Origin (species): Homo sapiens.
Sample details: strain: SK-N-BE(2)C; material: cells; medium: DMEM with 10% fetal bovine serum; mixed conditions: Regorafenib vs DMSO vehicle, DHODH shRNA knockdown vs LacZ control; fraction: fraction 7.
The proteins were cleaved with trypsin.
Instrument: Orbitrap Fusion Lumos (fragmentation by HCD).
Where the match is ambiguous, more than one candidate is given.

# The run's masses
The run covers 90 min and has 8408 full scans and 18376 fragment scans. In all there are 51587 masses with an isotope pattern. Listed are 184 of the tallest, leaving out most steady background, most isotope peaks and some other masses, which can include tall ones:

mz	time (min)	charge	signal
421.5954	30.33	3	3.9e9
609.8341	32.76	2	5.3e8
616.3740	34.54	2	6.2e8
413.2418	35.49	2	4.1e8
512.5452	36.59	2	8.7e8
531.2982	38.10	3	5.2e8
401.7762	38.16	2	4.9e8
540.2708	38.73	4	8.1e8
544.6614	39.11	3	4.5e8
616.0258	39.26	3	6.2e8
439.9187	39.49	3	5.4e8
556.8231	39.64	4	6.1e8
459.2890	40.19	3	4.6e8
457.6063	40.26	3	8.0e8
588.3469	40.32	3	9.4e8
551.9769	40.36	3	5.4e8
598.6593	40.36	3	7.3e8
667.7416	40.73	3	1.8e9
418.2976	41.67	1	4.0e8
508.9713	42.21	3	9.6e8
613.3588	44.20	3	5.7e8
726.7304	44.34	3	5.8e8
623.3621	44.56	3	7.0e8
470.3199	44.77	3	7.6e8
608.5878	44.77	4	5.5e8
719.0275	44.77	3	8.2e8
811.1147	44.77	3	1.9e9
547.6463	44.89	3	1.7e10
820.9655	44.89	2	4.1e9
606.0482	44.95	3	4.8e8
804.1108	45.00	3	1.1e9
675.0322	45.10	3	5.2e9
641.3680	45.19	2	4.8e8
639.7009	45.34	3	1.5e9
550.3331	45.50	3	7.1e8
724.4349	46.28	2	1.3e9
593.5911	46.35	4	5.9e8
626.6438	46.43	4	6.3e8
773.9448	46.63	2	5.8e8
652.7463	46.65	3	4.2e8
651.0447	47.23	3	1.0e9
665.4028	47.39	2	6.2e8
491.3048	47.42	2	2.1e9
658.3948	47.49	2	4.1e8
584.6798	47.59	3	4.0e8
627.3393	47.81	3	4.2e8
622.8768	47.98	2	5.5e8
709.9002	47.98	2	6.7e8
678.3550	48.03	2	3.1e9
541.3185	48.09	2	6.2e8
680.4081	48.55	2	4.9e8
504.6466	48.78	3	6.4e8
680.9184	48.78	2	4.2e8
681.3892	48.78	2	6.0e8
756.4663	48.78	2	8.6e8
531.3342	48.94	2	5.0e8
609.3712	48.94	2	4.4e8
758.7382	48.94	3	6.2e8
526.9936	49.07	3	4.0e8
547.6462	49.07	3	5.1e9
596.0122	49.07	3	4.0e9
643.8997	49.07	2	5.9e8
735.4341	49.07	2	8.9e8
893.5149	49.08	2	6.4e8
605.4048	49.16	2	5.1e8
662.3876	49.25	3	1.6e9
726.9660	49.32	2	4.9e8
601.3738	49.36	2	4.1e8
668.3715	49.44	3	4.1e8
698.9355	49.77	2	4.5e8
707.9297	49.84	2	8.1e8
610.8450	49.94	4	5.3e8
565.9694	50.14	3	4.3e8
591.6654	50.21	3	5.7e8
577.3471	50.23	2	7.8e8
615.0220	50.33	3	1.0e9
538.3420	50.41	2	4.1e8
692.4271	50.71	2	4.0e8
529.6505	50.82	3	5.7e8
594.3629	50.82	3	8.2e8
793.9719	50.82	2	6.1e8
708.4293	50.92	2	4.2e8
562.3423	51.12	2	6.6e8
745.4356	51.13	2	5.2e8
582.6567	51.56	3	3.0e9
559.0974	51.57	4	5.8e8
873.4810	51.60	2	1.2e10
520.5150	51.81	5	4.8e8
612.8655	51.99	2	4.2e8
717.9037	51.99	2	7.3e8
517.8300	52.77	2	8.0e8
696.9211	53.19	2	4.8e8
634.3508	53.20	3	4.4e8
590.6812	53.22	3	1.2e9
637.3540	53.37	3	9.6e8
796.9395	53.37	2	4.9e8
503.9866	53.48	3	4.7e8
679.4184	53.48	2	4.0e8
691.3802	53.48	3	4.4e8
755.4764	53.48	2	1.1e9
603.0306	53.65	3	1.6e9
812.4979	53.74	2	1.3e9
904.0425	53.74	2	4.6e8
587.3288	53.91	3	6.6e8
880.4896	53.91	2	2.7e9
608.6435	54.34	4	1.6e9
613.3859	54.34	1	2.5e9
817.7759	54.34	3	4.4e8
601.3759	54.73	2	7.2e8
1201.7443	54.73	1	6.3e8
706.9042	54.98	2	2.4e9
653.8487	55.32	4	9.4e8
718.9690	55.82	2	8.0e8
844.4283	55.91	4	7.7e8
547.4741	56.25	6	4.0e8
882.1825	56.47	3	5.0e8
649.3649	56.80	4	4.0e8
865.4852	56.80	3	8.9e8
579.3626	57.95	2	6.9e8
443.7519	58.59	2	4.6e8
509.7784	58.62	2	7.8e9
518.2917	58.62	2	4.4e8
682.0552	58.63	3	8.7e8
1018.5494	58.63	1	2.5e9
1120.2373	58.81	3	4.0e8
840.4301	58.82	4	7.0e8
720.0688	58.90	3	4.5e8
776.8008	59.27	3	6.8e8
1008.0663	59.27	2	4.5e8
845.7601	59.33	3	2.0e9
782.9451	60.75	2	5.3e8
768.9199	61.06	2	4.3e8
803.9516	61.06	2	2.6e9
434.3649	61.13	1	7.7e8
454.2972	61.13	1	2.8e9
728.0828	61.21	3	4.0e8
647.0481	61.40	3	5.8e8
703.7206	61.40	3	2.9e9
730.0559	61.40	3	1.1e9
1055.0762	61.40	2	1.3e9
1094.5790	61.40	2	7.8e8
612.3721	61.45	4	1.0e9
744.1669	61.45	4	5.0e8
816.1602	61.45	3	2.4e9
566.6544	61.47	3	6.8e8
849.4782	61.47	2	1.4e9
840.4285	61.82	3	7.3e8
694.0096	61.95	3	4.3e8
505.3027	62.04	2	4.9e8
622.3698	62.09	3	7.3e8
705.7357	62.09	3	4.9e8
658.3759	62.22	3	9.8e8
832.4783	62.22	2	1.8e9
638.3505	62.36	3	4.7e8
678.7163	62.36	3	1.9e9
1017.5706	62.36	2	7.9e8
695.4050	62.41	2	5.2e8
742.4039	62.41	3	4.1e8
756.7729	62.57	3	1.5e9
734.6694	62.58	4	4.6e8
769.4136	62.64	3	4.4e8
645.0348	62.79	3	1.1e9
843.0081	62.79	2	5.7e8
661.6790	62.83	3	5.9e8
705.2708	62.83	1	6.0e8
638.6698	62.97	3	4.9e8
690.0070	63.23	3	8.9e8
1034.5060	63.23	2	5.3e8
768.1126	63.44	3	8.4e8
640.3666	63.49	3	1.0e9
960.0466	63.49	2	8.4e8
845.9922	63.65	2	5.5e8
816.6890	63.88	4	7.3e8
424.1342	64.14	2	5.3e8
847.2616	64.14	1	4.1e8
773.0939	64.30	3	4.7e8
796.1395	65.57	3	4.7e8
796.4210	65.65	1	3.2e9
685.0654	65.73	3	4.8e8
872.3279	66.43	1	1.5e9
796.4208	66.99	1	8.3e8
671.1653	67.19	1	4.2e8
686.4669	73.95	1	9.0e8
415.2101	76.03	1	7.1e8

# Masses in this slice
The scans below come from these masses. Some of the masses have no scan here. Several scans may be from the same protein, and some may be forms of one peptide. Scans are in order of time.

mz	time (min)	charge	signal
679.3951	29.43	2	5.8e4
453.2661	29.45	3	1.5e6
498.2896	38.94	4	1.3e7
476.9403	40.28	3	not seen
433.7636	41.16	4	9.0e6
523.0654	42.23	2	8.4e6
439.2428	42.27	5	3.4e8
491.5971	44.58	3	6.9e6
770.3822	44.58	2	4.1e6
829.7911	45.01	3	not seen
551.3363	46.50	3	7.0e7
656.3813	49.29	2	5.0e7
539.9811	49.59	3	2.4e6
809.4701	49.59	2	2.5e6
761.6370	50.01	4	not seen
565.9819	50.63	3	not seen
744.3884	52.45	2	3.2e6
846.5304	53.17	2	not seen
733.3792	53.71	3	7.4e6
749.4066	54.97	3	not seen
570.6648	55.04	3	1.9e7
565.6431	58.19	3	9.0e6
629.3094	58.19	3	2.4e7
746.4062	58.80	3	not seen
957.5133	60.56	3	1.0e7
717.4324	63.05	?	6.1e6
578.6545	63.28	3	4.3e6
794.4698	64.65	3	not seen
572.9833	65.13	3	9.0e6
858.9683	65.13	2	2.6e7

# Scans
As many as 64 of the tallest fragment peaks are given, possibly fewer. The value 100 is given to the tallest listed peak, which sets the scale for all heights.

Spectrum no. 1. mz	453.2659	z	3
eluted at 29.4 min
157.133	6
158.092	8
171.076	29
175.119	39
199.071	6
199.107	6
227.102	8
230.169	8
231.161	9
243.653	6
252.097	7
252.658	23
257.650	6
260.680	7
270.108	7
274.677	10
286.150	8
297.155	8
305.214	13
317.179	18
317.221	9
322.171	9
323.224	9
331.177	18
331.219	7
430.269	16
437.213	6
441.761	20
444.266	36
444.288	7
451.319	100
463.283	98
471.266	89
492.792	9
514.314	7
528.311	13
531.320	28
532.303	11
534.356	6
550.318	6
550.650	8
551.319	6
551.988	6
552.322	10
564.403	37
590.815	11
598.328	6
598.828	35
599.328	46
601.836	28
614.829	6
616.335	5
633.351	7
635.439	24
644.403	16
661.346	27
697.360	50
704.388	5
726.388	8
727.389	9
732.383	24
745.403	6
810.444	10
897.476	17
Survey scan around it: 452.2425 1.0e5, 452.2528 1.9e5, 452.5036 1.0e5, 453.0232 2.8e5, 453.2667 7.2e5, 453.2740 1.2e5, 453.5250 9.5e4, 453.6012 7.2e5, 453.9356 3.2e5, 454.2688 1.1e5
Ion assignments: 175.119 -> y1 | 471.266 -> y4 | 697.360 -> y6 | 810.444 -> y7 | 897.476 -> y8 | 231.161 -> b1²⁺ | 274.677 -> b2²⁺ | 331.219 -> b3²⁺ | 444.266 -> b5²⁺ | 492.792 -> b6²⁺ | 528.311 -> b7²⁺ | 158.092 -> y1-NH3 | 286.150 -> y2-NH3 | 531.320 -> b2-NH3 | 644.403 -> b3-NH3 | 297.155 -> internal PAQ | 305.214 -> cleaved tag
ID: [TMTpro]-RSLPEPAQR - confident

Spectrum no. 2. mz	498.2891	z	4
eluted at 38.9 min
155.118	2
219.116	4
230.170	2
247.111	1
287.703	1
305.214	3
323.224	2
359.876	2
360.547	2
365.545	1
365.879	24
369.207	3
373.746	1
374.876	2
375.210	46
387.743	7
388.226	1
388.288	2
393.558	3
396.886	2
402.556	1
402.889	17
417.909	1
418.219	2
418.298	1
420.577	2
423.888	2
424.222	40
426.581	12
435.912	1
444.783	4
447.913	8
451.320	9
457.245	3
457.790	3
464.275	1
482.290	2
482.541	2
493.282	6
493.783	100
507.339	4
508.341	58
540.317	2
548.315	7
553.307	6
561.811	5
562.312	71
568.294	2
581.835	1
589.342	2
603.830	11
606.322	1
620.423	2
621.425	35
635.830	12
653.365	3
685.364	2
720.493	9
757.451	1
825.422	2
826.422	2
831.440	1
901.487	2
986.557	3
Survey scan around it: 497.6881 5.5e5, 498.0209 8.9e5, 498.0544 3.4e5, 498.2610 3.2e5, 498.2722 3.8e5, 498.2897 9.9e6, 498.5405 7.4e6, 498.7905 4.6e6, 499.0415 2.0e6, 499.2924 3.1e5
Ion assignments: 451.320 -> y1 | 508.341 -> y2 | 621.425 -> y3 | 720.493 -> y4 | 418.298 -> b1 | 287.703 -> b2²⁺ | 323.224 -> b3²⁺ | 387.743 -> b4²⁺ | 986.557 -> b6 | 493.783 -> b6²⁺ | 562.312 -> b7²⁺ | 375.210 -> b7³⁺ | 635.830 -> b8²⁺ | 424.222 -> b8³⁺ | 685.364 -> b9²⁺ | 457.245 -> b9³⁺ | 757.451 -> b4-NH3 | 553.307 -> b7-H2O²⁺ | 482.290 -> precursor-CH4SO⁴⁺ | 219.116 -> internal M[Oxidation]V-CO | 247.111 -> internal M[Oxidation]V | 305.214 -> cleaved tag | 482.541 -> precursor-CH4SO⁴⁺+i
ID: [TMTpro]-LRAEPDHM[Oxidation]VLGK[TMTpro] - confident

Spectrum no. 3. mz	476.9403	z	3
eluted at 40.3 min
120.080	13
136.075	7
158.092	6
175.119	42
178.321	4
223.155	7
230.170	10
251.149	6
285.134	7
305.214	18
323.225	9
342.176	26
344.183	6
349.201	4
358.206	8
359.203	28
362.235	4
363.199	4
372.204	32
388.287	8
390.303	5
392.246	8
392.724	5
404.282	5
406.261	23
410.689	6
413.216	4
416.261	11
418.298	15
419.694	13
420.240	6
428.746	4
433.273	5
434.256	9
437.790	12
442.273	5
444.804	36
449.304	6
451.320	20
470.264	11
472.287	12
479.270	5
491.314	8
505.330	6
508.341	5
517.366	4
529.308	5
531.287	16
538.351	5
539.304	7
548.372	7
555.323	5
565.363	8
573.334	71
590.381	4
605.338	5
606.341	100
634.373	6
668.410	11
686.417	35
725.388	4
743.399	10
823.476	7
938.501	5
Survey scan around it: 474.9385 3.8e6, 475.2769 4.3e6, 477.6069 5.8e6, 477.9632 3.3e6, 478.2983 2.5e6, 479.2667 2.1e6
Ion assignments: 175.119 -> y1 | 359.203 -> y3 | 472.287 -> y4 | 573.334 -> y5 | 686.417 -> y6 | 823.476 -> y7 | 938.501 -> y8 | 392.246 -> b1 | 491.314 -> b2 | 606.341 -> b3 | 743.399 -> b4 | 372.204 -> b4²⁺ | 428.746 -> b5²⁺ | 479.270 -> b6²⁺ | 158.092 -> y1-NH3 | 342.176 -> y3-NH3 | 555.323 -> y5-H2O | 668.410 -> y6-H2O | 725.388 -> b4-H2O | 363.199 -> b4-H2O²⁺ | 470.264 -> b6-H2O²⁺ | 223.155 -> internal HL-CO | 251.149 -> internal HL | 305.214 -> cleaved tag
ID: [TMTpro]-SVDHLTIPSR - confident

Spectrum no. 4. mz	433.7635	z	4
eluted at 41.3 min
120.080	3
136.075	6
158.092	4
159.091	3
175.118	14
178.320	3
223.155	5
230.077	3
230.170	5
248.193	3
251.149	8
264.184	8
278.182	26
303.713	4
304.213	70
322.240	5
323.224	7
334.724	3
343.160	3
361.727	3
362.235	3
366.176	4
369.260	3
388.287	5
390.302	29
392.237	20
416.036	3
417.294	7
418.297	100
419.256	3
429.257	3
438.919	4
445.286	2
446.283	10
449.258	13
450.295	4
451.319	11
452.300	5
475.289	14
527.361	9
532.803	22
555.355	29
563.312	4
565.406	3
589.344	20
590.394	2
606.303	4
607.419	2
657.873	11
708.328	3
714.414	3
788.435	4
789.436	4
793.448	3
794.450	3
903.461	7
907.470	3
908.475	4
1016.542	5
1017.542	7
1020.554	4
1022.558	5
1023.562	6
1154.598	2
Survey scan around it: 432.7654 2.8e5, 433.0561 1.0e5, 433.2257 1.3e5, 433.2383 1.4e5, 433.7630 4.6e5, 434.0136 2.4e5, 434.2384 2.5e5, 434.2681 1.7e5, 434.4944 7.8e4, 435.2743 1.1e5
Ion assignments: 175.118 -> y1 | 607.419 -> y2 | 304.213 -> y2²⁺ | 361.727 -> y3²⁺ | 475.289 -> y5²⁺ | 532.803 -> y6²⁺ | 589.344 -> y7²⁺ | 657.873 -> y8²⁺ | 438.919 -> y8³⁺ | 418.297 -> b1 | 555.355 -> b2 | 278.182 -> b2²⁺ | 334.724 -> b3²⁺ | 392.237 -> b4²⁺ | 449.258 -> b5²⁺ | 563.312 -> b7²⁺ | 158.092 -> y1-NH3 | 590.394 -> y2-NH3 | 390.302 -> a1 | 527.361 -> a2 | 429.257 -> precursor-H2O⁴⁺ | 223.155 -> internal HL-CO | 230.077 -> internal DN | 251.149 -> internal HL | 343.160 -> internal LDN | 366.176 -> internal HLD
ID: [TMTpro]-IHLDNLDK[TMTpro]R - confident

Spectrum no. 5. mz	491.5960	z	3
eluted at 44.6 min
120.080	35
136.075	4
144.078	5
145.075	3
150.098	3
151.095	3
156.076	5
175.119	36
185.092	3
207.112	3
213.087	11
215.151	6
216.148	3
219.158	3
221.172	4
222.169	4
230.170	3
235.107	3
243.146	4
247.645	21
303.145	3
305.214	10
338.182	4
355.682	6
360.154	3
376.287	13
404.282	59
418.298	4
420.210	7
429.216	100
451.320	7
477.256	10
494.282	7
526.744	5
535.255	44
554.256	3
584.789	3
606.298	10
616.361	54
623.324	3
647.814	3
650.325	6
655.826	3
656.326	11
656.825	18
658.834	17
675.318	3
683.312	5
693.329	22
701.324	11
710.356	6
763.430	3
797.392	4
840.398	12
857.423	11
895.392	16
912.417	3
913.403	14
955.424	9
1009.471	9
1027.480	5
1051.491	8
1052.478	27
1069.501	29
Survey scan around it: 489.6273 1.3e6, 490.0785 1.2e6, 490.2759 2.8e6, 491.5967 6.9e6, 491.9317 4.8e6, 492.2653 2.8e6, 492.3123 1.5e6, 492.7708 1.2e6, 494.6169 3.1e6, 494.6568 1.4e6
Ion assignments: 175.119 -> y1 | 494.282 -> y3 | 247.645 -> y3²⁺ | 623.324 -> y4 | 710.356 -> y5 | 355.682 -> y5²⁺ | 857.423 -> y6 | 429.216 -> y6²⁺ | 1069.501 -> y8 | 535.255 -> y8²⁺ | 404.282 -> b1 | 616.361 -> b3 | 763.430 -> b4 | 477.256 -> y3-NH3 | 606.298 -> y4-NH3 | 693.329 -> y5-NH3 | 840.398 -> y6-NH3 | 420.210 -> y6-H2O²⁺ | 955.424 -> y7-NH3 | 1051.491 -> y8-H2O | 1052.478 -> y8-NH3 | 526.744 -> y8-NH3²⁺ | 376.287 -> a1 | 185.092 -> internal PD-CO | 207.112 -> internal FS-CO | 213.087 -> internal PD | 235.107 -> internal FS | 360.154 -> internal PDF | 120.080 -> imm(F) | 136.075 -> imm(Y) | 305.214 -> cleaved tag
ID: [TMTpro]-VPDFSEYRR - confident

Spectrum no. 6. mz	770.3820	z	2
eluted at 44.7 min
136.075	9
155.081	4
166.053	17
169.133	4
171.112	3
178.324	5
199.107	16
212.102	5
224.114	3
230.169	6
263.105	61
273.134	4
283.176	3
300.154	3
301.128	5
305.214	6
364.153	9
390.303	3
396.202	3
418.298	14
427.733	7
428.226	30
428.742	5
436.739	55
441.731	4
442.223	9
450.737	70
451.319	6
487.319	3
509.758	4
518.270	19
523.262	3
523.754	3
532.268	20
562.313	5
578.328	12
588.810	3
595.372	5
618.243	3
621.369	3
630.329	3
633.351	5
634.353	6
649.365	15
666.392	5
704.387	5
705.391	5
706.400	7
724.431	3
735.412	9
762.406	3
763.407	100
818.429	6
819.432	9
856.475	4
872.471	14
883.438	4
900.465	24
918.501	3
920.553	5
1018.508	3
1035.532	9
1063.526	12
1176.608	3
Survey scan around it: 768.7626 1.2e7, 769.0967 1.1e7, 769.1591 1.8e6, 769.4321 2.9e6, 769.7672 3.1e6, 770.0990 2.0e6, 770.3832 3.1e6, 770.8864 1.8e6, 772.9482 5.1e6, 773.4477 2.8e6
Ion assignments: 166.053 -> y1 | 263.105 -> y2 | 364.153 -> y3 | 418.298 -> b1 | 578.328 -> b2 | 649.365 -> b3 | 763.407 -> b4 | 900.465 -> b5 | 450.737 -> b5²⁺ | 1063.526 -> b6 | 532.268 -> b6²⁺ | 1176.608 -> b7 | 588.810 -> b7²⁺ | 199.107 -> y2-CH4SO | 300.154 -> y3-CH4SO | 883.438 -> b5-NH3 | 441.731 -> b5-H2O²⁺ | 442.223 -> b5-NH3²⁺ | 523.262 -> b6-H2O²⁺ | 523.754 -> b6-NH3²⁺ | 630.329 -> b8-H2O²⁺ | 390.303 -> a1 | 621.369 -> a3 | 735.412 -> a4 | 872.471 -> a5 | 1035.532 -> a6 | 273.134 -> internal HY-CO | 301.128 -> internal HY | 136.075 -> imm(Y) | 305.214 -> cleaved tag
ID: [TMTpro]-IC[Carbamidomethyl]ANHYITPM[Oxidation] - confident

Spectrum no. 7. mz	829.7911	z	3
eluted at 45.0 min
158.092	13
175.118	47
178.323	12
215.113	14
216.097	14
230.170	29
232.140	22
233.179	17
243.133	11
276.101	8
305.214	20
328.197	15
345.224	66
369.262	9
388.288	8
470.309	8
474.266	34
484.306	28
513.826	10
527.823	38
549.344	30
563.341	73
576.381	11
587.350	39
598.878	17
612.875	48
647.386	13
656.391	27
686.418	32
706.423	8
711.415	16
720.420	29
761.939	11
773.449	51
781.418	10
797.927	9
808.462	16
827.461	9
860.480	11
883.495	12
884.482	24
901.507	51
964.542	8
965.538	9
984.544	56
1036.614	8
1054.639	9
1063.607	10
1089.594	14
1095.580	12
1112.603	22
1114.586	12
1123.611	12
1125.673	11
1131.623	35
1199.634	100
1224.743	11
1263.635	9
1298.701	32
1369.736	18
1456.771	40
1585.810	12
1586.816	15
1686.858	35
Ion assignments: 175.118 -> y1 | 232.140 -> y2 | 345.224 -> y3 | 474.266 -> y4 | 587.350 -> y5 | 686.418 -> y6 | 773.449 -> y7 | 901.507 -> y8 | 1263.635 -> y11 | 369.262 -> b1²⁺ | 484.306 -> b3²⁺ | 1054.639 -> b4 | 527.823 -> b4²⁺ | 1125.673 -> b5 | 563.341 -> b5²⁺ | 1224.743 -> b6 | 612.875 -> b6²⁺ | 656.391 -> b7²⁺ | 720.420 -> b8²⁺ | 158.092 -> y1-NH3 | 215.113 -> y2-NH3 | 328.197 -> y3-NH3 | 883.495 -> y8-H2O | 884.482 -> y8-NH3 | 984.544 -> y9-CH4SO | 1112.603 -> y10-CH4SO | 1199.634 -> y11-CH4SO | 1298.701 -> y12-CH4SO | 1369.736 -> y13-CH4SO | 1456.771 -> y14-CH4SO | 1585.810 -> y15-CH4SO | 1686.858 -> y16-CH4SO | 647.386 -> b7-H2O²⁺ | 711.415 -> b8-H2O²⁺ | 808.462 -> precursor-CH4SO³⁺ | 216.097 -> internal SQ | 243.133 -> internal IE | 276.101 -> internal QM[Oxidation] | 305.214 -> cleaved tag | 1586.816 -> y15-CH4SO+i
ID: [TMTpro]-K[TMTpro]TESAVSQM[Oxidation]QSVIELGR - confident

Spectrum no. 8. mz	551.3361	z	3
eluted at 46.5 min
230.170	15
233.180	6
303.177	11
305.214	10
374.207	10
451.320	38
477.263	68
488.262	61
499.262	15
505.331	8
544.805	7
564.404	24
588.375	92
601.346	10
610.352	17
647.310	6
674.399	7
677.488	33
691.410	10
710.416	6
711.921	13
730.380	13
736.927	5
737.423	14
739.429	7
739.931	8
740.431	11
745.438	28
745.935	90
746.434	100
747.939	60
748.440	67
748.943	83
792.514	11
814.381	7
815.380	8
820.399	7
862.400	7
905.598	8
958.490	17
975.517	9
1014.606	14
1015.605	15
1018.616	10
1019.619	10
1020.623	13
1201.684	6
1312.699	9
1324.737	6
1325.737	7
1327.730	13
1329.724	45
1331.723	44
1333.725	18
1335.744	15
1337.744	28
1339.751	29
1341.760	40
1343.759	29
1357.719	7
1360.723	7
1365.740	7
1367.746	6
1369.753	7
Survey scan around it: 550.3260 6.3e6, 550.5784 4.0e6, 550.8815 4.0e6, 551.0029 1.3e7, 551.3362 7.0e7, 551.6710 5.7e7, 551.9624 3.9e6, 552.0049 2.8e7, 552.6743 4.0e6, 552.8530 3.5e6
Ion assignments: 451.320 -> y1 | 564.404 -> y2 | 677.488 -> y3 | 792.514 -> y4 | 905.598 -> y5 | 588.375 -> y7²⁺ | 477.263 -> b2 | 374.207 -> b4²⁺ | 975.517 -> b6 | 488.262 -> b6²⁺ | 544.805 -> b7²⁺ | 1201.684 -> b8 | 601.346 -> b8²⁺ | 730.380 -> b4-NH3 | 958.490 -> b6-NH3 | 499.262 -> internal DNRL | 305.214 -> cleaved tag
ID: [TMTpro]-GDNRLDLLK[TMTpro] - confident

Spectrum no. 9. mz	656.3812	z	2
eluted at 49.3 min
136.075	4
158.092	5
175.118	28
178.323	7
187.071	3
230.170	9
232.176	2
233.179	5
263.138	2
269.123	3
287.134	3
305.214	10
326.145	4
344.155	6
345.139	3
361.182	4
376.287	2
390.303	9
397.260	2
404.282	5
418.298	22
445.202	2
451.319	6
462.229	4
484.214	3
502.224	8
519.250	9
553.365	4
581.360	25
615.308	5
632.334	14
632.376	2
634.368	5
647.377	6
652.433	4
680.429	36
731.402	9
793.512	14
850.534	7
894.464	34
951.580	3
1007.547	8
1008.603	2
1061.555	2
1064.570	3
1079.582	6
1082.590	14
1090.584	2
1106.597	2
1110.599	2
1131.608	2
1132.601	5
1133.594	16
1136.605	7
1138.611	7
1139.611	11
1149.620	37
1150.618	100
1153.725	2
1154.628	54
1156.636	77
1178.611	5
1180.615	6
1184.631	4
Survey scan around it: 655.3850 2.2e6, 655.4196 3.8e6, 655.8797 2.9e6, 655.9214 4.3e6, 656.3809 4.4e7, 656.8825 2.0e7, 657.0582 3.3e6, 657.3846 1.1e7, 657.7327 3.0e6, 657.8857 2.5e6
Ion assignments: 175.118 -> y1 | 361.182 -> y3 | 462.229 -> y4 | 519.250 -> y5 | 632.334 -> y6 | 731.402 -> y7 | 894.464 -> y8 | 418.298 -> b1 | 581.360 -> b2 | 680.429 -> b3 | 793.512 -> b4 | 850.534 -> b5 | 951.580 -> b6 | 1008.603 -> b7 | 158.092 -> y1-NH3 | 287.134 -> y2-NH3 | 344.155 -> y3-NH3 | 445.202 -> y4-NH3 | 502.224 -> y5-NH3 | 615.308 -> y6-NH3 | 390.303 -> a1 | 553.365 -> a2 | 652.433 -> a3 | 647.377 -> precursor-H2O²⁺ | 345.139 -> internal GTGE | 136.075 -> imm(Y) | 305.214 -> cleaved tag
ID: [TMTpro]-LYVIGTGER - confident

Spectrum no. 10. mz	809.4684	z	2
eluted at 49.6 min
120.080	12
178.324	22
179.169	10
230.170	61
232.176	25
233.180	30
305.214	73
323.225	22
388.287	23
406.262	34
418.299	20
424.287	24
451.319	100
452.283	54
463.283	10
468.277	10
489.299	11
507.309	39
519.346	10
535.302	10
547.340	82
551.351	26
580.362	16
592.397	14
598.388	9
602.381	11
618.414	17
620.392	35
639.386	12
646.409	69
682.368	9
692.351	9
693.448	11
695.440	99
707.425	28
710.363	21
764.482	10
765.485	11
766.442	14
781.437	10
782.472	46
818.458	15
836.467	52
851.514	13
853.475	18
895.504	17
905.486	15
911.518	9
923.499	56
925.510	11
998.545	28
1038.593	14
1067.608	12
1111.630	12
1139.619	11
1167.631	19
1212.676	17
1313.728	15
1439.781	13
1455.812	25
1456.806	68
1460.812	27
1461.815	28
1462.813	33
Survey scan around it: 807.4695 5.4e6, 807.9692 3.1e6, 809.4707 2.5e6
Ion assignments: 451.319 -> y1 | 580.362 -> y2 | 406.262 -> b1 | 519.346 -> b2 | 620.392 -> b3 | 1038.593 -> b6 | 1167.631 -> b7 | 602.381 -> b3-H2O | 592.397 -> a3 | 120.080 -> imm(F) | 305.214 -> cleaved tag
ID: [TMTpro]-TITDFREK[TMTpro] - fairly confident

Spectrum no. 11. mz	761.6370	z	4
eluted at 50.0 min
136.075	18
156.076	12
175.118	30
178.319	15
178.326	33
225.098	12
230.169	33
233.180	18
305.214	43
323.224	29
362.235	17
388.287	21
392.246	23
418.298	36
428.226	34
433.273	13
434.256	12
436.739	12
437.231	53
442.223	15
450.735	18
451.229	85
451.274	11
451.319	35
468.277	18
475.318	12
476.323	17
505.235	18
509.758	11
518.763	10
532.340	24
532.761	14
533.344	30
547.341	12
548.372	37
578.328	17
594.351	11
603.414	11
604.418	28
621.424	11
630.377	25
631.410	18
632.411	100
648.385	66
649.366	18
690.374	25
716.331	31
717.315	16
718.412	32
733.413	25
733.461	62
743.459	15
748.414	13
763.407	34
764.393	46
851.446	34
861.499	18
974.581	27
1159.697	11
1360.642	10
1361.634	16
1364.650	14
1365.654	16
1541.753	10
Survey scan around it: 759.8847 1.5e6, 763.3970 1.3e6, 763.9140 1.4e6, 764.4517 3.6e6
Ion assignments: 175.118 -> y1 | 505.235 -> y5 | 716.331 -> y7 | 418.298 -> b1 | 578.328 -> b2 | 649.366 -> b3 | 764.393 -> b4 | 451.229 -> b5²⁺ | 532.761 -> b6²⁺ | 442.223 -> b5-H2O²⁺ | 136.075 -> imm(Y) | 305.214 -> cleaved tag
ID: [TMTpro]-IC[Carbamidomethyl]AN[Deamidated]HYITPMM[Oxidation]ELK[TMTpro]PNAGSDR - tentative; else [TMTpro]-IC[Carbamidomethyl]AN[Deamidated]HYITPM[Oxidation]MELK[TMTpro]PNAGSDR - tentative
The fragments leave the site open.

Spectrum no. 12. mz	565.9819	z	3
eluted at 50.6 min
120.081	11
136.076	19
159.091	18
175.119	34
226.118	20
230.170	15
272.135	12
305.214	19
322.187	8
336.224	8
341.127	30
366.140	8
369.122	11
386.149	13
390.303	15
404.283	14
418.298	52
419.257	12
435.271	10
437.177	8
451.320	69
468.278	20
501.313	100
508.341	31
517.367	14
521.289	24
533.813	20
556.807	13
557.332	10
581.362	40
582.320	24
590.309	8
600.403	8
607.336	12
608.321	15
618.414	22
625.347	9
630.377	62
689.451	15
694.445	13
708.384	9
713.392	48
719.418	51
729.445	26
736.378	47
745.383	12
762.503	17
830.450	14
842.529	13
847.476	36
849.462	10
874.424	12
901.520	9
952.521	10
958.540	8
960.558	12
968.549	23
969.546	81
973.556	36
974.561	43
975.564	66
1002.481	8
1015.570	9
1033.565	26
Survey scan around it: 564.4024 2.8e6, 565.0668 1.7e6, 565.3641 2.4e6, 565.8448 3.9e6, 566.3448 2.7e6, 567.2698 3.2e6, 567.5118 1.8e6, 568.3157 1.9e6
Ion assignments: 175.119 -> y1 | 322.187 -> y2 | 435.271 -> y3 | 719.418 -> y6 | 847.476 -> y7 | 960.558 -> y8 | 521.289 -> b2 | 608.321 -> b3 | 736.378 -> b4 | 849.462 -> b5 | 830.450 -> y7-NH3 | 590.309 -> b3-H2O | 708.384 -> a4 | 120.081 -> imm(F) | 305.214 -> cleaved tag
ID: [TMTpro]-TDSQLQGQVLFR - confident
Looks chimeric with: [TMTpro]-LPDVLNR (2+), giving 501.313 -> y4 | 630.377 -> b3 | 713.392 -> y6 | 729.445 -> b4 | 842.529 -> b5

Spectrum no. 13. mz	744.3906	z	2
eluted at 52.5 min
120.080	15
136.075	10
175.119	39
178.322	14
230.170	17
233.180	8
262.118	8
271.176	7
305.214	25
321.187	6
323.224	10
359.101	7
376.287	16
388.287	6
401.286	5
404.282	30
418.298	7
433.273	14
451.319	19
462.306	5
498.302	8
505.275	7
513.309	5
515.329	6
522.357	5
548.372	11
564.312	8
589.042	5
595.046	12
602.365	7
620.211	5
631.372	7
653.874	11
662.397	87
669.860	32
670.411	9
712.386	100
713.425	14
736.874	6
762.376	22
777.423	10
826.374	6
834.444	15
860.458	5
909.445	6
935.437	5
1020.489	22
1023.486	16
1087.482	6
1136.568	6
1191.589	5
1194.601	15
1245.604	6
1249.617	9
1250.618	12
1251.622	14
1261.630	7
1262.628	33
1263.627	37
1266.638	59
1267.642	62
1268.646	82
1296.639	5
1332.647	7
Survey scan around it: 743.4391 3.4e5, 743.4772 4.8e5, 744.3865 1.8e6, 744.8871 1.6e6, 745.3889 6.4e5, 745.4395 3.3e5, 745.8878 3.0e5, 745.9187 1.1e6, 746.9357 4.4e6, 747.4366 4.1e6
Ion assignments: 175.119 -> y1 | 401.286 -> y3 | 515.329 -> y4 | 662.397 -> y5 | 777.423 -> y6 | 404.282 -> b1 | 564.312 -> b2 | 826.374 -> b4 | 1087.482 -> b6 | 271.176 -> y2-NH3 | 498.302 -> y4-NH3 | 860.458 -> y7-CH4SO | 1020.489 -> y8-CH4SO | 762.376 -> b4-CH4SO | 909.445 -> b5-CH4SO | 1023.486 -> b6-CH4SO | 1136.568 -> b7-CH4SO | 376.287 -> a1 | 712.386 -> precursor-CH4SO²⁺ | 120.080 -> imm(F) | 305.214 -> cleaved tag
ID: [TMTpro]-VC[Carbamidomethyl]M[Oxidation]DFNIIR - fairly confident

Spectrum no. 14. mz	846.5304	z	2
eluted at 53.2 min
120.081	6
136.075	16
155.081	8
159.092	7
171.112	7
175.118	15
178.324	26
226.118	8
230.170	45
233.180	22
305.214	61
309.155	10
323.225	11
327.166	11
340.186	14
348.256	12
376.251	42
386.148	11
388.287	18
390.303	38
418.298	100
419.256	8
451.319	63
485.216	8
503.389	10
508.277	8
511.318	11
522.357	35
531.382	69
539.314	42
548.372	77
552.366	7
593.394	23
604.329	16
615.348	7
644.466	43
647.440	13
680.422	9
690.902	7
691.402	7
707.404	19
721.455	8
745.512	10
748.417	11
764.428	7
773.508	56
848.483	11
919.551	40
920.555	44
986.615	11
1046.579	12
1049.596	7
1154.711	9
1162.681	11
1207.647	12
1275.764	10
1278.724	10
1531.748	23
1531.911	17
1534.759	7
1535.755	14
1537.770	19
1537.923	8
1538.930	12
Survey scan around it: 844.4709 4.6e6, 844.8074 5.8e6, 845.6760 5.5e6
Ion assignments: 451.319 -> y1 | 522.357 -> y2 | 593.394 -> y3 | 721.455 -> y4 | 919.551 -> y6 | 418.298 -> b1 | 531.382 -> b2 | 644.466 -> b3 | 773.508 -> b4 | 390.303 -> a1 | 503.389 -> a2 | 745.512 -> a4 | 309.155 -> internal PTQ-H2O | 327.166 -> internal PTQ | 340.186 -> internal LEP | 305.214 -> cleaved tag | 920.555 -> y6+i
ID: [TMTpro]-LILEPTQAAK[TMTpro] - confident

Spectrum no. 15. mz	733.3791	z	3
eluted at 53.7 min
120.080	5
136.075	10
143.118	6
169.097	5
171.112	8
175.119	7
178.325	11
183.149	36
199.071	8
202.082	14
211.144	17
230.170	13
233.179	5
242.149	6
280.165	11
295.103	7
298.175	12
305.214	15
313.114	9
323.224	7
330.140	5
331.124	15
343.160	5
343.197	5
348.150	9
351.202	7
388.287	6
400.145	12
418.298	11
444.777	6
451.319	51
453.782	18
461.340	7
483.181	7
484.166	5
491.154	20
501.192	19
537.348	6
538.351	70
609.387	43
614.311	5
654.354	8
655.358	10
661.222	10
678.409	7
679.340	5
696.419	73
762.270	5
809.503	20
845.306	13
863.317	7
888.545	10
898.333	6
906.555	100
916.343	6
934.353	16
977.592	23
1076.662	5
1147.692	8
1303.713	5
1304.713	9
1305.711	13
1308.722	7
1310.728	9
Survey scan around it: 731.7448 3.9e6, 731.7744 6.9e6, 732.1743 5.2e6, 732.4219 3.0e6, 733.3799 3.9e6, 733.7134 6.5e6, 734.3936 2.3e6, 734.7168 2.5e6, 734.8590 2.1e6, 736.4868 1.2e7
Ion assignments: 451.319 -> y1 | 538.351 -> y2 | 609.387 -> y3 | 696.419 -> y4 | 809.503 -> y5 | 906.555 -> y6 | 453.782 -> y6²⁺ | 977.592 -> y7 | 1076.662 -> y8 | 1147.692 -> y9 | 331.124 -> b3 | 491.154 -> b4 | 678.409 -> y4-H2O | 888.545 -> y6-H2O | 444.777 -> y6-H2O²⁺ | 199.071 -> b2-H2O | 313.114 -> b3-H2O | 661.222 -> b6-H2O | 762.270 -> b7-H2O | 863.317 -> b8-H2O | 934.353 -> b9-H2O | 143.118 -> internal AV-CO | 169.097 -> internal AP | 171.112 -> internal AV | 183.149 -> internal PL-CO | 202.082 -> internal SN | 211.144 -> internal PL | 242.149 -> internal AVA | 280.165 -> internal PLS-H2O | 298.175 -> internal PLS | 343.197 -> internal TAVA | 305.214 -> cleaved tag
ID: [Acetyl]-SSNC[Carbamidomethyl]TSTTAVAVAPLSASK[TMTpro] - confident

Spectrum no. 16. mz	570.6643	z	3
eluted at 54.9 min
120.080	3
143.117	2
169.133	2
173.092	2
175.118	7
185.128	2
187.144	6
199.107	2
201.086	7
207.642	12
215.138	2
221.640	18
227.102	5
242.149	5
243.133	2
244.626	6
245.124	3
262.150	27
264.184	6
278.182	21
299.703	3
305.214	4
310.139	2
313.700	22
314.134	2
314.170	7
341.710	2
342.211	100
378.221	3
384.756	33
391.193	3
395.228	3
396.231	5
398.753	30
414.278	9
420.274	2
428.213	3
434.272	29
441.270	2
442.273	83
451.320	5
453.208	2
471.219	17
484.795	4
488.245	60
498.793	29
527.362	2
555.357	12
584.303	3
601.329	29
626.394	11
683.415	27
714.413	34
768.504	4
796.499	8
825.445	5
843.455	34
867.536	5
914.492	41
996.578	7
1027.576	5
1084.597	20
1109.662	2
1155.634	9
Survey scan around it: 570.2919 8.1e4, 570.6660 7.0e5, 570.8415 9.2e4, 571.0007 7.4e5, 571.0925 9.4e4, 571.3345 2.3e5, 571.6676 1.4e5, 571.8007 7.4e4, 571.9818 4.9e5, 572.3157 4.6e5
Ion assignments: 175.118 -> y1 | 262.150 -> y2 | 391.193 -> y3 | 488.245 -> y4 | 244.626 -> y4²⁺ | 601.329 -> y5 | 714.413 -> y6 | 843.455 -> y7 | 914.492 -> y8 | 1027.576 -> y9 | 1084.597 -> y10 | 1155.634 -> y11 | 442.273 -> b1 | 221.640 -> b1²⁺ | 555.357 -> b2 | 278.182 -> b2²⁺ | 626.394 -> b3 | 313.700 -> b3²⁺ | 683.415 -> b4 | 342.211 -> b4²⁺ | 796.499 -> b5 | 398.753 -> b5²⁺ | 867.536 -> b6 | 434.272 -> b6²⁺ | 996.578 -> b7 | 498.793 -> b7²⁺ | 1109.662 -> b8 | 245.124 -> y2-NH3 | 471.219 -> y4-NH3 | 584.303 -> y5-NH3 | 825.445 -> y7-H2O | 414.278 -> a1 | 527.362 -> a2 | 768.504 -> a5 | 173.092 -> internal AE-CO | 185.128 -> internal LA | 199.107 -> internal PE-CO | 201.086 -> internal AE | 215.138 -> internal EL-CO | 227.102 -> internal PE | 242.149 -> internal LAG | 243.133 -> internal EL | 314.134 -> internal PES | 314.170 -> internal LAE | 305.214 -> cleaved tag
ID: [TMTpro]-HLAGLAELLPESR - confident

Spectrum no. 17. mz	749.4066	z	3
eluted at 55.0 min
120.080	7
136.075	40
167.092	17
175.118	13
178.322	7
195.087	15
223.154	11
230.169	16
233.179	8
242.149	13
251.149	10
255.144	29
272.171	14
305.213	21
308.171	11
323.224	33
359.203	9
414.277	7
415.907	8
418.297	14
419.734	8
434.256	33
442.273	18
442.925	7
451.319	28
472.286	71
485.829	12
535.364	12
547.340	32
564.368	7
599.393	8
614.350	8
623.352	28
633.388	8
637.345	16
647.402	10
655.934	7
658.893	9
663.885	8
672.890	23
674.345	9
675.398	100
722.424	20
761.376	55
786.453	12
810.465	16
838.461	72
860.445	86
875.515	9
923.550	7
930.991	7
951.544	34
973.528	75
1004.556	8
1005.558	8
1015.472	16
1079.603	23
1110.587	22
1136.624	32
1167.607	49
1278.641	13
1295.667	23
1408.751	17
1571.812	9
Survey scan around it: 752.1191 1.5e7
Ion assignments: 175.118 -> y1 | 272.171 -> y2 | 359.203 -> y3 | 472.286 -> y4 | 674.345 -> y6 | 761.376 -> y7 | 860.445 -> y8 | 973.528 -> y9 | 1110.587 -> y10 | 1167.607 -> y11 | 1295.667 -> y12 | 1408.751 -> y13 | 1571.812 -> y14 | 434.256 -> b1 | 547.340 -> b2 | 675.398 -> b3 | 838.461 -> b4 | 951.544 -> b5 | 1079.603 -> b6 | 1136.624 -> b7 | 637.345 -> b8²⁺ | 255.144 -> y2-NH3 | 1278.641 -> y12-NH3 | 647.402 -> a3 | 810.465 -> a4 | 923.550 -> a5 | 167.092 -> internal GH-CO | 195.087 -> internal GH | 223.154 -> internal HL-CO | 242.149 -> internal LQ | 251.149 -> internal HL | 308.171 -> internal GHL | 136.075 -> imm(Y) | 305.213 -> cleaved tag
ID: [TMTpro]-ELQYLQGHLVSSDLSPR - confident

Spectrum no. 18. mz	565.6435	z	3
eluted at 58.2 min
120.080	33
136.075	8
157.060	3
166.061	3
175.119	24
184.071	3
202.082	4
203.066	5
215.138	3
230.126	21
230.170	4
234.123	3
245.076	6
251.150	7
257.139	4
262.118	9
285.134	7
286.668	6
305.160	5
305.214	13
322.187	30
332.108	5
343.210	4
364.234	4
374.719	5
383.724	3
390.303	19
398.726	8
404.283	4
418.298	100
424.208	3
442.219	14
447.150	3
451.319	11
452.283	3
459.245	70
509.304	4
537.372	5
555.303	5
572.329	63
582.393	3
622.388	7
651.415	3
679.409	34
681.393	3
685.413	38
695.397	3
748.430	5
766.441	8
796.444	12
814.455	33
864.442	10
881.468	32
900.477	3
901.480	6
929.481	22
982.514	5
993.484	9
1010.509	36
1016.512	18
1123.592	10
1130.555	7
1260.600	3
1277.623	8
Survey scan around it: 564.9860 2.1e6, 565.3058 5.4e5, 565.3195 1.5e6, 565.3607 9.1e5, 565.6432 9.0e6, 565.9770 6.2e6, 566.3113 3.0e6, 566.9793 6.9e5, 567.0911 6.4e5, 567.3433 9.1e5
Ion assignments: 175.119 -> y1 | 322.187 -> y2 | 459.245 -> y3 | 230.126 -> y3²⁺ | 572.329 -> y4 | 286.668 -> y4²⁺ | 685.413 -> y5 | 343.210 -> y5²⁺ | 814.455 -> y6 | 929.481 -> y7 | 1016.512 -> y8 | 1130.555 -> y9 | 1277.623 -> y10 | 418.298 -> b1 | 679.409 -> b3 | 766.441 -> b4 | 881.468 -> b5 | 1010.509 -> b6 | 1123.592 -> b7 | 305.160 -> y2-NH3 | 442.219 -> y3-NH3 | 555.303 -> y4-NH3 | 796.444 -> y6-H2O | 398.726 -> y6-H2O²⁺ | 1260.600 -> y10-NH3 | 748.430 -> b4-H2O | 864.442 -> b5-NH3 | 993.484 -> b6-NH3 | 390.303 -> a1 | 537.372 -> a2 | 651.415 -> a3 | 982.514 -> a6 | 184.071 -> internal NS-H2O | 202.082 -> internal NS | 203.066 -> internal SD | 234.123 -> internal FN-CO | 245.076 -> internal DE | 251.150 -> internal IH | 257.139 -> internal HF-CO | 262.118 -> internal FN | 285.134 -> internal HF | 332.108 -> internal SDE | 364.234 -> internal LIH | 120.080 -> imm(F) | 305.214 -> cleaved tag
ID: [TMTpro]-IFNSDELIHFR - confident

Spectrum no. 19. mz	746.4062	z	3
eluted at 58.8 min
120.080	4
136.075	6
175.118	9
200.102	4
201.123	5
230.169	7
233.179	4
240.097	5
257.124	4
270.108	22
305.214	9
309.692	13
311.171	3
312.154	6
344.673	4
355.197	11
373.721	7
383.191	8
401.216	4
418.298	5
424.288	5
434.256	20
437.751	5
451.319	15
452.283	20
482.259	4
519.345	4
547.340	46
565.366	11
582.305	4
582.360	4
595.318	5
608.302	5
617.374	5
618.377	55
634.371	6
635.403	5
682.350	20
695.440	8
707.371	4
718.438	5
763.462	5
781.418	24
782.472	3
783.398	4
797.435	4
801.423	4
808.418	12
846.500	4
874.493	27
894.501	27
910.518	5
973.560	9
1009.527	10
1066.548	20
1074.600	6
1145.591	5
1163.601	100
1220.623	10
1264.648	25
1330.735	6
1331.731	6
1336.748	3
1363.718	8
Ion assignments: 175.118 -> y1 | 595.318 -> y5 | 682.350 -> y6 | 781.418 -> y7 | 894.501 -> y8 | 1009.527 -> y9 | 1066.548 -> y10 | 1163.601 -> y11 | 582.305 -> y11²⁺ | 1264.648 -> y12 | 1363.718 -> y13 | 434.256 -> b1 | 547.340 -> b2 | 618.377 -> b3 | 874.493 -> b5 | 973.560 -> b6 | 1074.600 -> b7 | 1145.591 -> y11-H2O | 801.423 -> y15-H2O²⁺ | 519.345 -> a2 | 846.500 -> a5 | 200.102 -> internal AQ | 201.123 -> internal VT | 257.124 -> internal QQ | 270.108 -> internal PGD | 355.197 -> internal VTPG | 383.191 -> internal PGDI | 482.259 -> internal PGDIV | 136.075 -> imm(Y) | 305.214 -> cleaved tag
ID: [TMTpro]-ELAQQVTPGDIVSTYGVR - confident

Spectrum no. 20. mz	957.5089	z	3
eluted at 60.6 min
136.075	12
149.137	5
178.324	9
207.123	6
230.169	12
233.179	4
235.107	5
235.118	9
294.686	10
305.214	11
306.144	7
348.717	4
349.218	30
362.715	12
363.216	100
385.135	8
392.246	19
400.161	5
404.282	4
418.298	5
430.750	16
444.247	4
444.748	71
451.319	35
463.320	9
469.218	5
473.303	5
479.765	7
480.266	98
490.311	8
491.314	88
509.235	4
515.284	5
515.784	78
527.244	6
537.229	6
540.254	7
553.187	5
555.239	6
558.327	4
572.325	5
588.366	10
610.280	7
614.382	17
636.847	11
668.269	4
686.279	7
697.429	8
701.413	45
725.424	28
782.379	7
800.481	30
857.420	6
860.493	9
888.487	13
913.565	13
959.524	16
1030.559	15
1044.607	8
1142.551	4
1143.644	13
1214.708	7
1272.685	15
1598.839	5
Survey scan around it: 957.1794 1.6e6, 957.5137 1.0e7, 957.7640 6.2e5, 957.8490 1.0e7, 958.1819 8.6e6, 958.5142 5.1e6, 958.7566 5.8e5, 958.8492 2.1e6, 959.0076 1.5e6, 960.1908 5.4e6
Ion assignments: 451.319 -> y1 | 614.382 -> y2 | 701.413 -> y3 | 800.481 -> y4 | 913.565 -> y5 | 1044.607 -> y6 | 1214.708 -> y8 | 1598.839 -> y12 | 392.246 -> b1 | 491.314 -> b2 | 588.366 -> b3 | 725.424 -> b4 | 363.216 -> b4²⁺ | 888.487 -> b5 | 444.748 -> b5²⁺ | 959.524 -> b6 | 480.266 -> b6²⁺ | 1030.559 -> b7 | 515.784 -> b7²⁺ | 1143.644 -> b8 | 572.325 -> b8²⁺ | 1272.685 -> b9 | 636.847 -> b9²⁺ | 857.420 -> b14²⁺ | 473.303 -> b2-H2O | 463.320 -> a2 | 697.429 -> a4 | 860.493 -> a5 | 207.123 -> internal PH-CO | 235.107 -> internal YA | 235.118 -> internal PH | 306.144 -> internal YAA | 385.135 -> internal PDGN[Deamidated] | 469.218 -> internal PHYA | 540.254 -> internal PHYAA | 555.239 -> internal PDGN[Deamidated]GL | 136.075 -> imm(Y) | 305.214 -> cleaved tag
ID: [TMTpro]-SVPHYAAIEPDGN[Deamidated]GLMIVSYK[TMTpro] - fairly confident

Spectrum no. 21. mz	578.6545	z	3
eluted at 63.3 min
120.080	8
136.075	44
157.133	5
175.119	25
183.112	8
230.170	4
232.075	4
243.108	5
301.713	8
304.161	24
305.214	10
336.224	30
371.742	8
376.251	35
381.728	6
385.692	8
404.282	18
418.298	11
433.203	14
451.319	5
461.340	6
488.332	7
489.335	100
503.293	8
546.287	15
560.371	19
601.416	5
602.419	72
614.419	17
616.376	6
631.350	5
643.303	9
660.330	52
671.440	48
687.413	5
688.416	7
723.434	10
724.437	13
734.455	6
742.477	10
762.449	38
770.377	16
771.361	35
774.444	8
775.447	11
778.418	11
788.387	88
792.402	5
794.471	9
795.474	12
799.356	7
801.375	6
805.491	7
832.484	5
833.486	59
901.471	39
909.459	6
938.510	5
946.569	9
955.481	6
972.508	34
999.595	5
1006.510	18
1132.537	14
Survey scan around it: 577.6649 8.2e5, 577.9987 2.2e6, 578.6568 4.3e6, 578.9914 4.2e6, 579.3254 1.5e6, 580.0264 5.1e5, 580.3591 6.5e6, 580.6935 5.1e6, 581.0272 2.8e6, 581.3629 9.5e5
Ion assignments: 175.119 -> y1 | 304.161 -> y2 | 433.203 -> y3 | 546.287 -> y4 | 660.330 -> y5 | 788.387 -> y6 | 901.471 -> y7 | 972.508 -> y8 | 1132.537 -> y9 | 376.251 -> b1 | 489.335 -> b2 | 602.419 -> b3 | 762.449 -> b4 | 833.486 -> b5 | 946.569 -> b6 | 643.303 -> y5-NH3 | 770.377 -> y6-H2O | 771.361 -> y6-NH3 | 385.692 -> y6-H2O²⁺ | 955.481 -> y8-NH3 | 461.340 -> a2 | 734.455 -> a4 | 805.491 -> a5 | 232.075 -> internal C[Carbamidomethyl]A | 243.108 -> internal QN | 305.214 -> cleaved tag
ID: [TMTpro]-AILC[Carbamidomethyl]AIQNLEER - confident

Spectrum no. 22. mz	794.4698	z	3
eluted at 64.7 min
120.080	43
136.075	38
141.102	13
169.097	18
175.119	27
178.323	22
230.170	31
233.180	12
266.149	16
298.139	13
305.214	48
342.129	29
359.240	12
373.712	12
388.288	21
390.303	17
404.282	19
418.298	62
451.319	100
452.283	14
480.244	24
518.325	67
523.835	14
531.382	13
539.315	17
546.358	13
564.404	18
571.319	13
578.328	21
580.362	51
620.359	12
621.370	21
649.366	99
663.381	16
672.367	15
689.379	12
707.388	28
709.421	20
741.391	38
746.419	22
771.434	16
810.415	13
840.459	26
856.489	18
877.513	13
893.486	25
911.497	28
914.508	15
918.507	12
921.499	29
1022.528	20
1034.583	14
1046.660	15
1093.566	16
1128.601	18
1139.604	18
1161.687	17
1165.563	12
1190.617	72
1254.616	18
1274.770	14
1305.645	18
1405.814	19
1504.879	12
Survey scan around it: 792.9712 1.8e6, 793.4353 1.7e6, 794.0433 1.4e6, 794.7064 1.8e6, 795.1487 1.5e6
Ion assignments: 175.119 -> y1 | 1046.660 -> y7 | 523.835 -> y7²⁺ | 1161.687 -> y8 | 1274.770 -> y9 | 1405.814 -> y10 | 1504.879 -> y11 | 418.298 -> b1 | 663.381 -> b3 | 877.513 -> b5 | 390.303 -> a1 | 305.214 -> cleaved tag
ID: [TMTpro]-IMNLTVMLDTALGK[TMTpro]PR - fairly confident

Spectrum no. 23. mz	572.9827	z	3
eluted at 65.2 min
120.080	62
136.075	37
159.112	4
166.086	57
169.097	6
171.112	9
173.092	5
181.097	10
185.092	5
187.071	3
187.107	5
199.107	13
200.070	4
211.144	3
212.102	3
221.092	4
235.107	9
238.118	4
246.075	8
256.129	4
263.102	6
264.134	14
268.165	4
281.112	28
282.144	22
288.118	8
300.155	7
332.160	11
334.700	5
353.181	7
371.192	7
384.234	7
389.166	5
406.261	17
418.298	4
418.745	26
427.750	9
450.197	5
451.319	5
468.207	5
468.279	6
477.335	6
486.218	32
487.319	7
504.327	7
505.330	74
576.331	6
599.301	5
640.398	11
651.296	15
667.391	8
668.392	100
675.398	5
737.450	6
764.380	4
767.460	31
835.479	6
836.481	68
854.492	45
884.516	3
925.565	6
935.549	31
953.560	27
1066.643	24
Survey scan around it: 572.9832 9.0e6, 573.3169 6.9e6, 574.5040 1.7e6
Ion assignments: 166.086 -> y1 | 281.112 -> y2 | 651.296 -> y6 | 764.380 -> y7 | 406.261 -> b1 | 505.330 -> b2 | 668.392 -> b3 | 767.460 -> b4 | 854.492 -> b5 | 953.560 -> b6 | 1066.643 -> b7 | 263.102 -> y2-H2O | 487.319 -> b2-H2O | 836.481 -> b5-H2O | 935.549 -> b6-H2O | 477.335 -> a2 | 640.398 -> a3 | 925.565 -> a6 | 159.112 -> internal VS-CO | 169.097 -> internal VS-H2O | 171.112 -> internal PT-CO | 173.092 -> internal TA | 181.097 -> internal PT-H2O | 187.071 -> internal AD | 187.107 -> internal VS | 199.107 -> internal PT | 211.144 -> internal LP | 282.144 -> internal PTT-H2O | 288.118 -> internal TAD | 300.155 -> internal PTT | 371.192 -> internal PTTA | 389.166 -> internal TTAD | 486.218 -> internal PTTAD | 120.080 -> imm(F) | 136.075 -> imm(Y)
ID: [TMTpro]-TVYVSVLPTTADF - confident

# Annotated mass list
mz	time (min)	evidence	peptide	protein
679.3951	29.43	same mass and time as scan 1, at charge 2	[TMTpro]-RSLPEPAQR	MDN1
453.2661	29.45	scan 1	[TMTpro]-RSLPEPAQR	MDN1
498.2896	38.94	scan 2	[TMTpro]-LRAEPDHM[Oxidation]VLGK[TMTpro]	IARS1
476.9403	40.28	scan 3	[TMTpro]-SVDHLTIPSR	IARS1
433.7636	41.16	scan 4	[TMTpro]-IHLDNLDK[TMTpro]R	MDN1
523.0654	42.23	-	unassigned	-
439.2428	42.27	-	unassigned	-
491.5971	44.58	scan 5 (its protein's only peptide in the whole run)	[TMTpro]-VPDFSEYRR	UQCRFS1P1 (or a close relative) (rests on one peptide)
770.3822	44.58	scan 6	[TMTpro]-IC[Carbamidomethyl]ANHYITPM[Oxidation]	RANBP1
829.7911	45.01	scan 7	[TMTpro]-K[TMTpro]TESAVSQM[Oxidation]QSVIELGR	IARS1
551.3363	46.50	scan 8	[TMTpro]-GDNRLDLLK[TMTpro]	IARS1
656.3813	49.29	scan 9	[TMTpro]-LYVIGTGER	NUDCD1
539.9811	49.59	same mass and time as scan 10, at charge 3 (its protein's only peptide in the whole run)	[TMTpro]-TITDFREK[TMTpro]	PACC1 (rests on one peptide)
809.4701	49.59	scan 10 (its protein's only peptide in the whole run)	[TMTpro]-TITDFREK[TMTpro]	PACC1 (rests on one peptide)
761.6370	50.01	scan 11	[TMTpro]-IC[Carbamidomethyl]AN[Deamidated]HYITPMM[Oxidation]ELK[TMTpro]PNAGSDR (site uncertain)	RANBP1
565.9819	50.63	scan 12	[TMTpro]-TDSQLQGQVLFR	MDN1
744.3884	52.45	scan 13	[TMTpro]-VC[Carbamidomethyl]M[Oxidation]DFNIIR	IARS1
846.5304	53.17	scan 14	[TMTpro]-LILEPTQAAK[TMTpro]	MDN1
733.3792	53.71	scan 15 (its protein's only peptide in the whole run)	[Acetyl]-SSNC[Carbamidomethyl]TSTTAVAVAPLSASK[TMTpro]	PIP4K2B (rests on one peptide)
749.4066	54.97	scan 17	[TMTpro]-ELQYLQGHLVSSDLSPR	MDN1
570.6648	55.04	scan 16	[TMTpro]-HLAGLAELLPESR	MDN1
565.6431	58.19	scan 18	[TMTpro]-IFNSDELIHFR	MDN1
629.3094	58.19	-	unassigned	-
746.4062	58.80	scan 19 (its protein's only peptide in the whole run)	[TMTpro]-ELAQQVTPGDIVSTYGVR	BRD7 (rests on one peptide)
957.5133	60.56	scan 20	[TMTpro]-SVPHYAAIEPDGN[Deamidated]GLMIVSYK[TMTpro]	NUDCD1
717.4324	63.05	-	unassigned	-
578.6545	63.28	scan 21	[TMTpro]-AILC[Carbamidomethyl]AIQNLEER	MDN1
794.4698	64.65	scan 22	[TMTpro]-IMNLTVMLDTALGK[TMTpro]PR	NUDCD1
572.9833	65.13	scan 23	[TMTpro]-TVYVSVLPTTADF	IARS1
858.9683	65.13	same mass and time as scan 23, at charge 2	[TMTpro]-TVYVSVLPTTADF	IARS1

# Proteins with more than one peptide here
- Scans 1, 4, 12, 14, 16, 17, 18 and 21: 8 peptides of Midasin (MDN1, Q9NU22). These scans cover residues 209-219, 250-266, 471-479, 3130-3154, 3212-3220, 4514-4525 and 5333-5342 of its 5596 residues.
- Scans 2, 3, 7, 8, 13 and 23: 6 peptides of Isoleucine--tRNA ligase, cytoplasmic (IARS1, P41252). These scans cover residues 335-343, 502-511, 817-833, 892-903, 1105-1113 and 1250-1262 of its 1262 residues.
- Scans 6 and 11: 2 peptides of Ran-specific GTPase-activating protein (RANBP1, P43487). These scans cover residues 98-118 of its 201 residues.
- Scans 9, 20 and 22: 3 peptides of NudC domain-containing protein 1 (NUDCD1, Q96RS6). These scans cover residues 84-99, 136-144 and 230-250 of its 583 residues.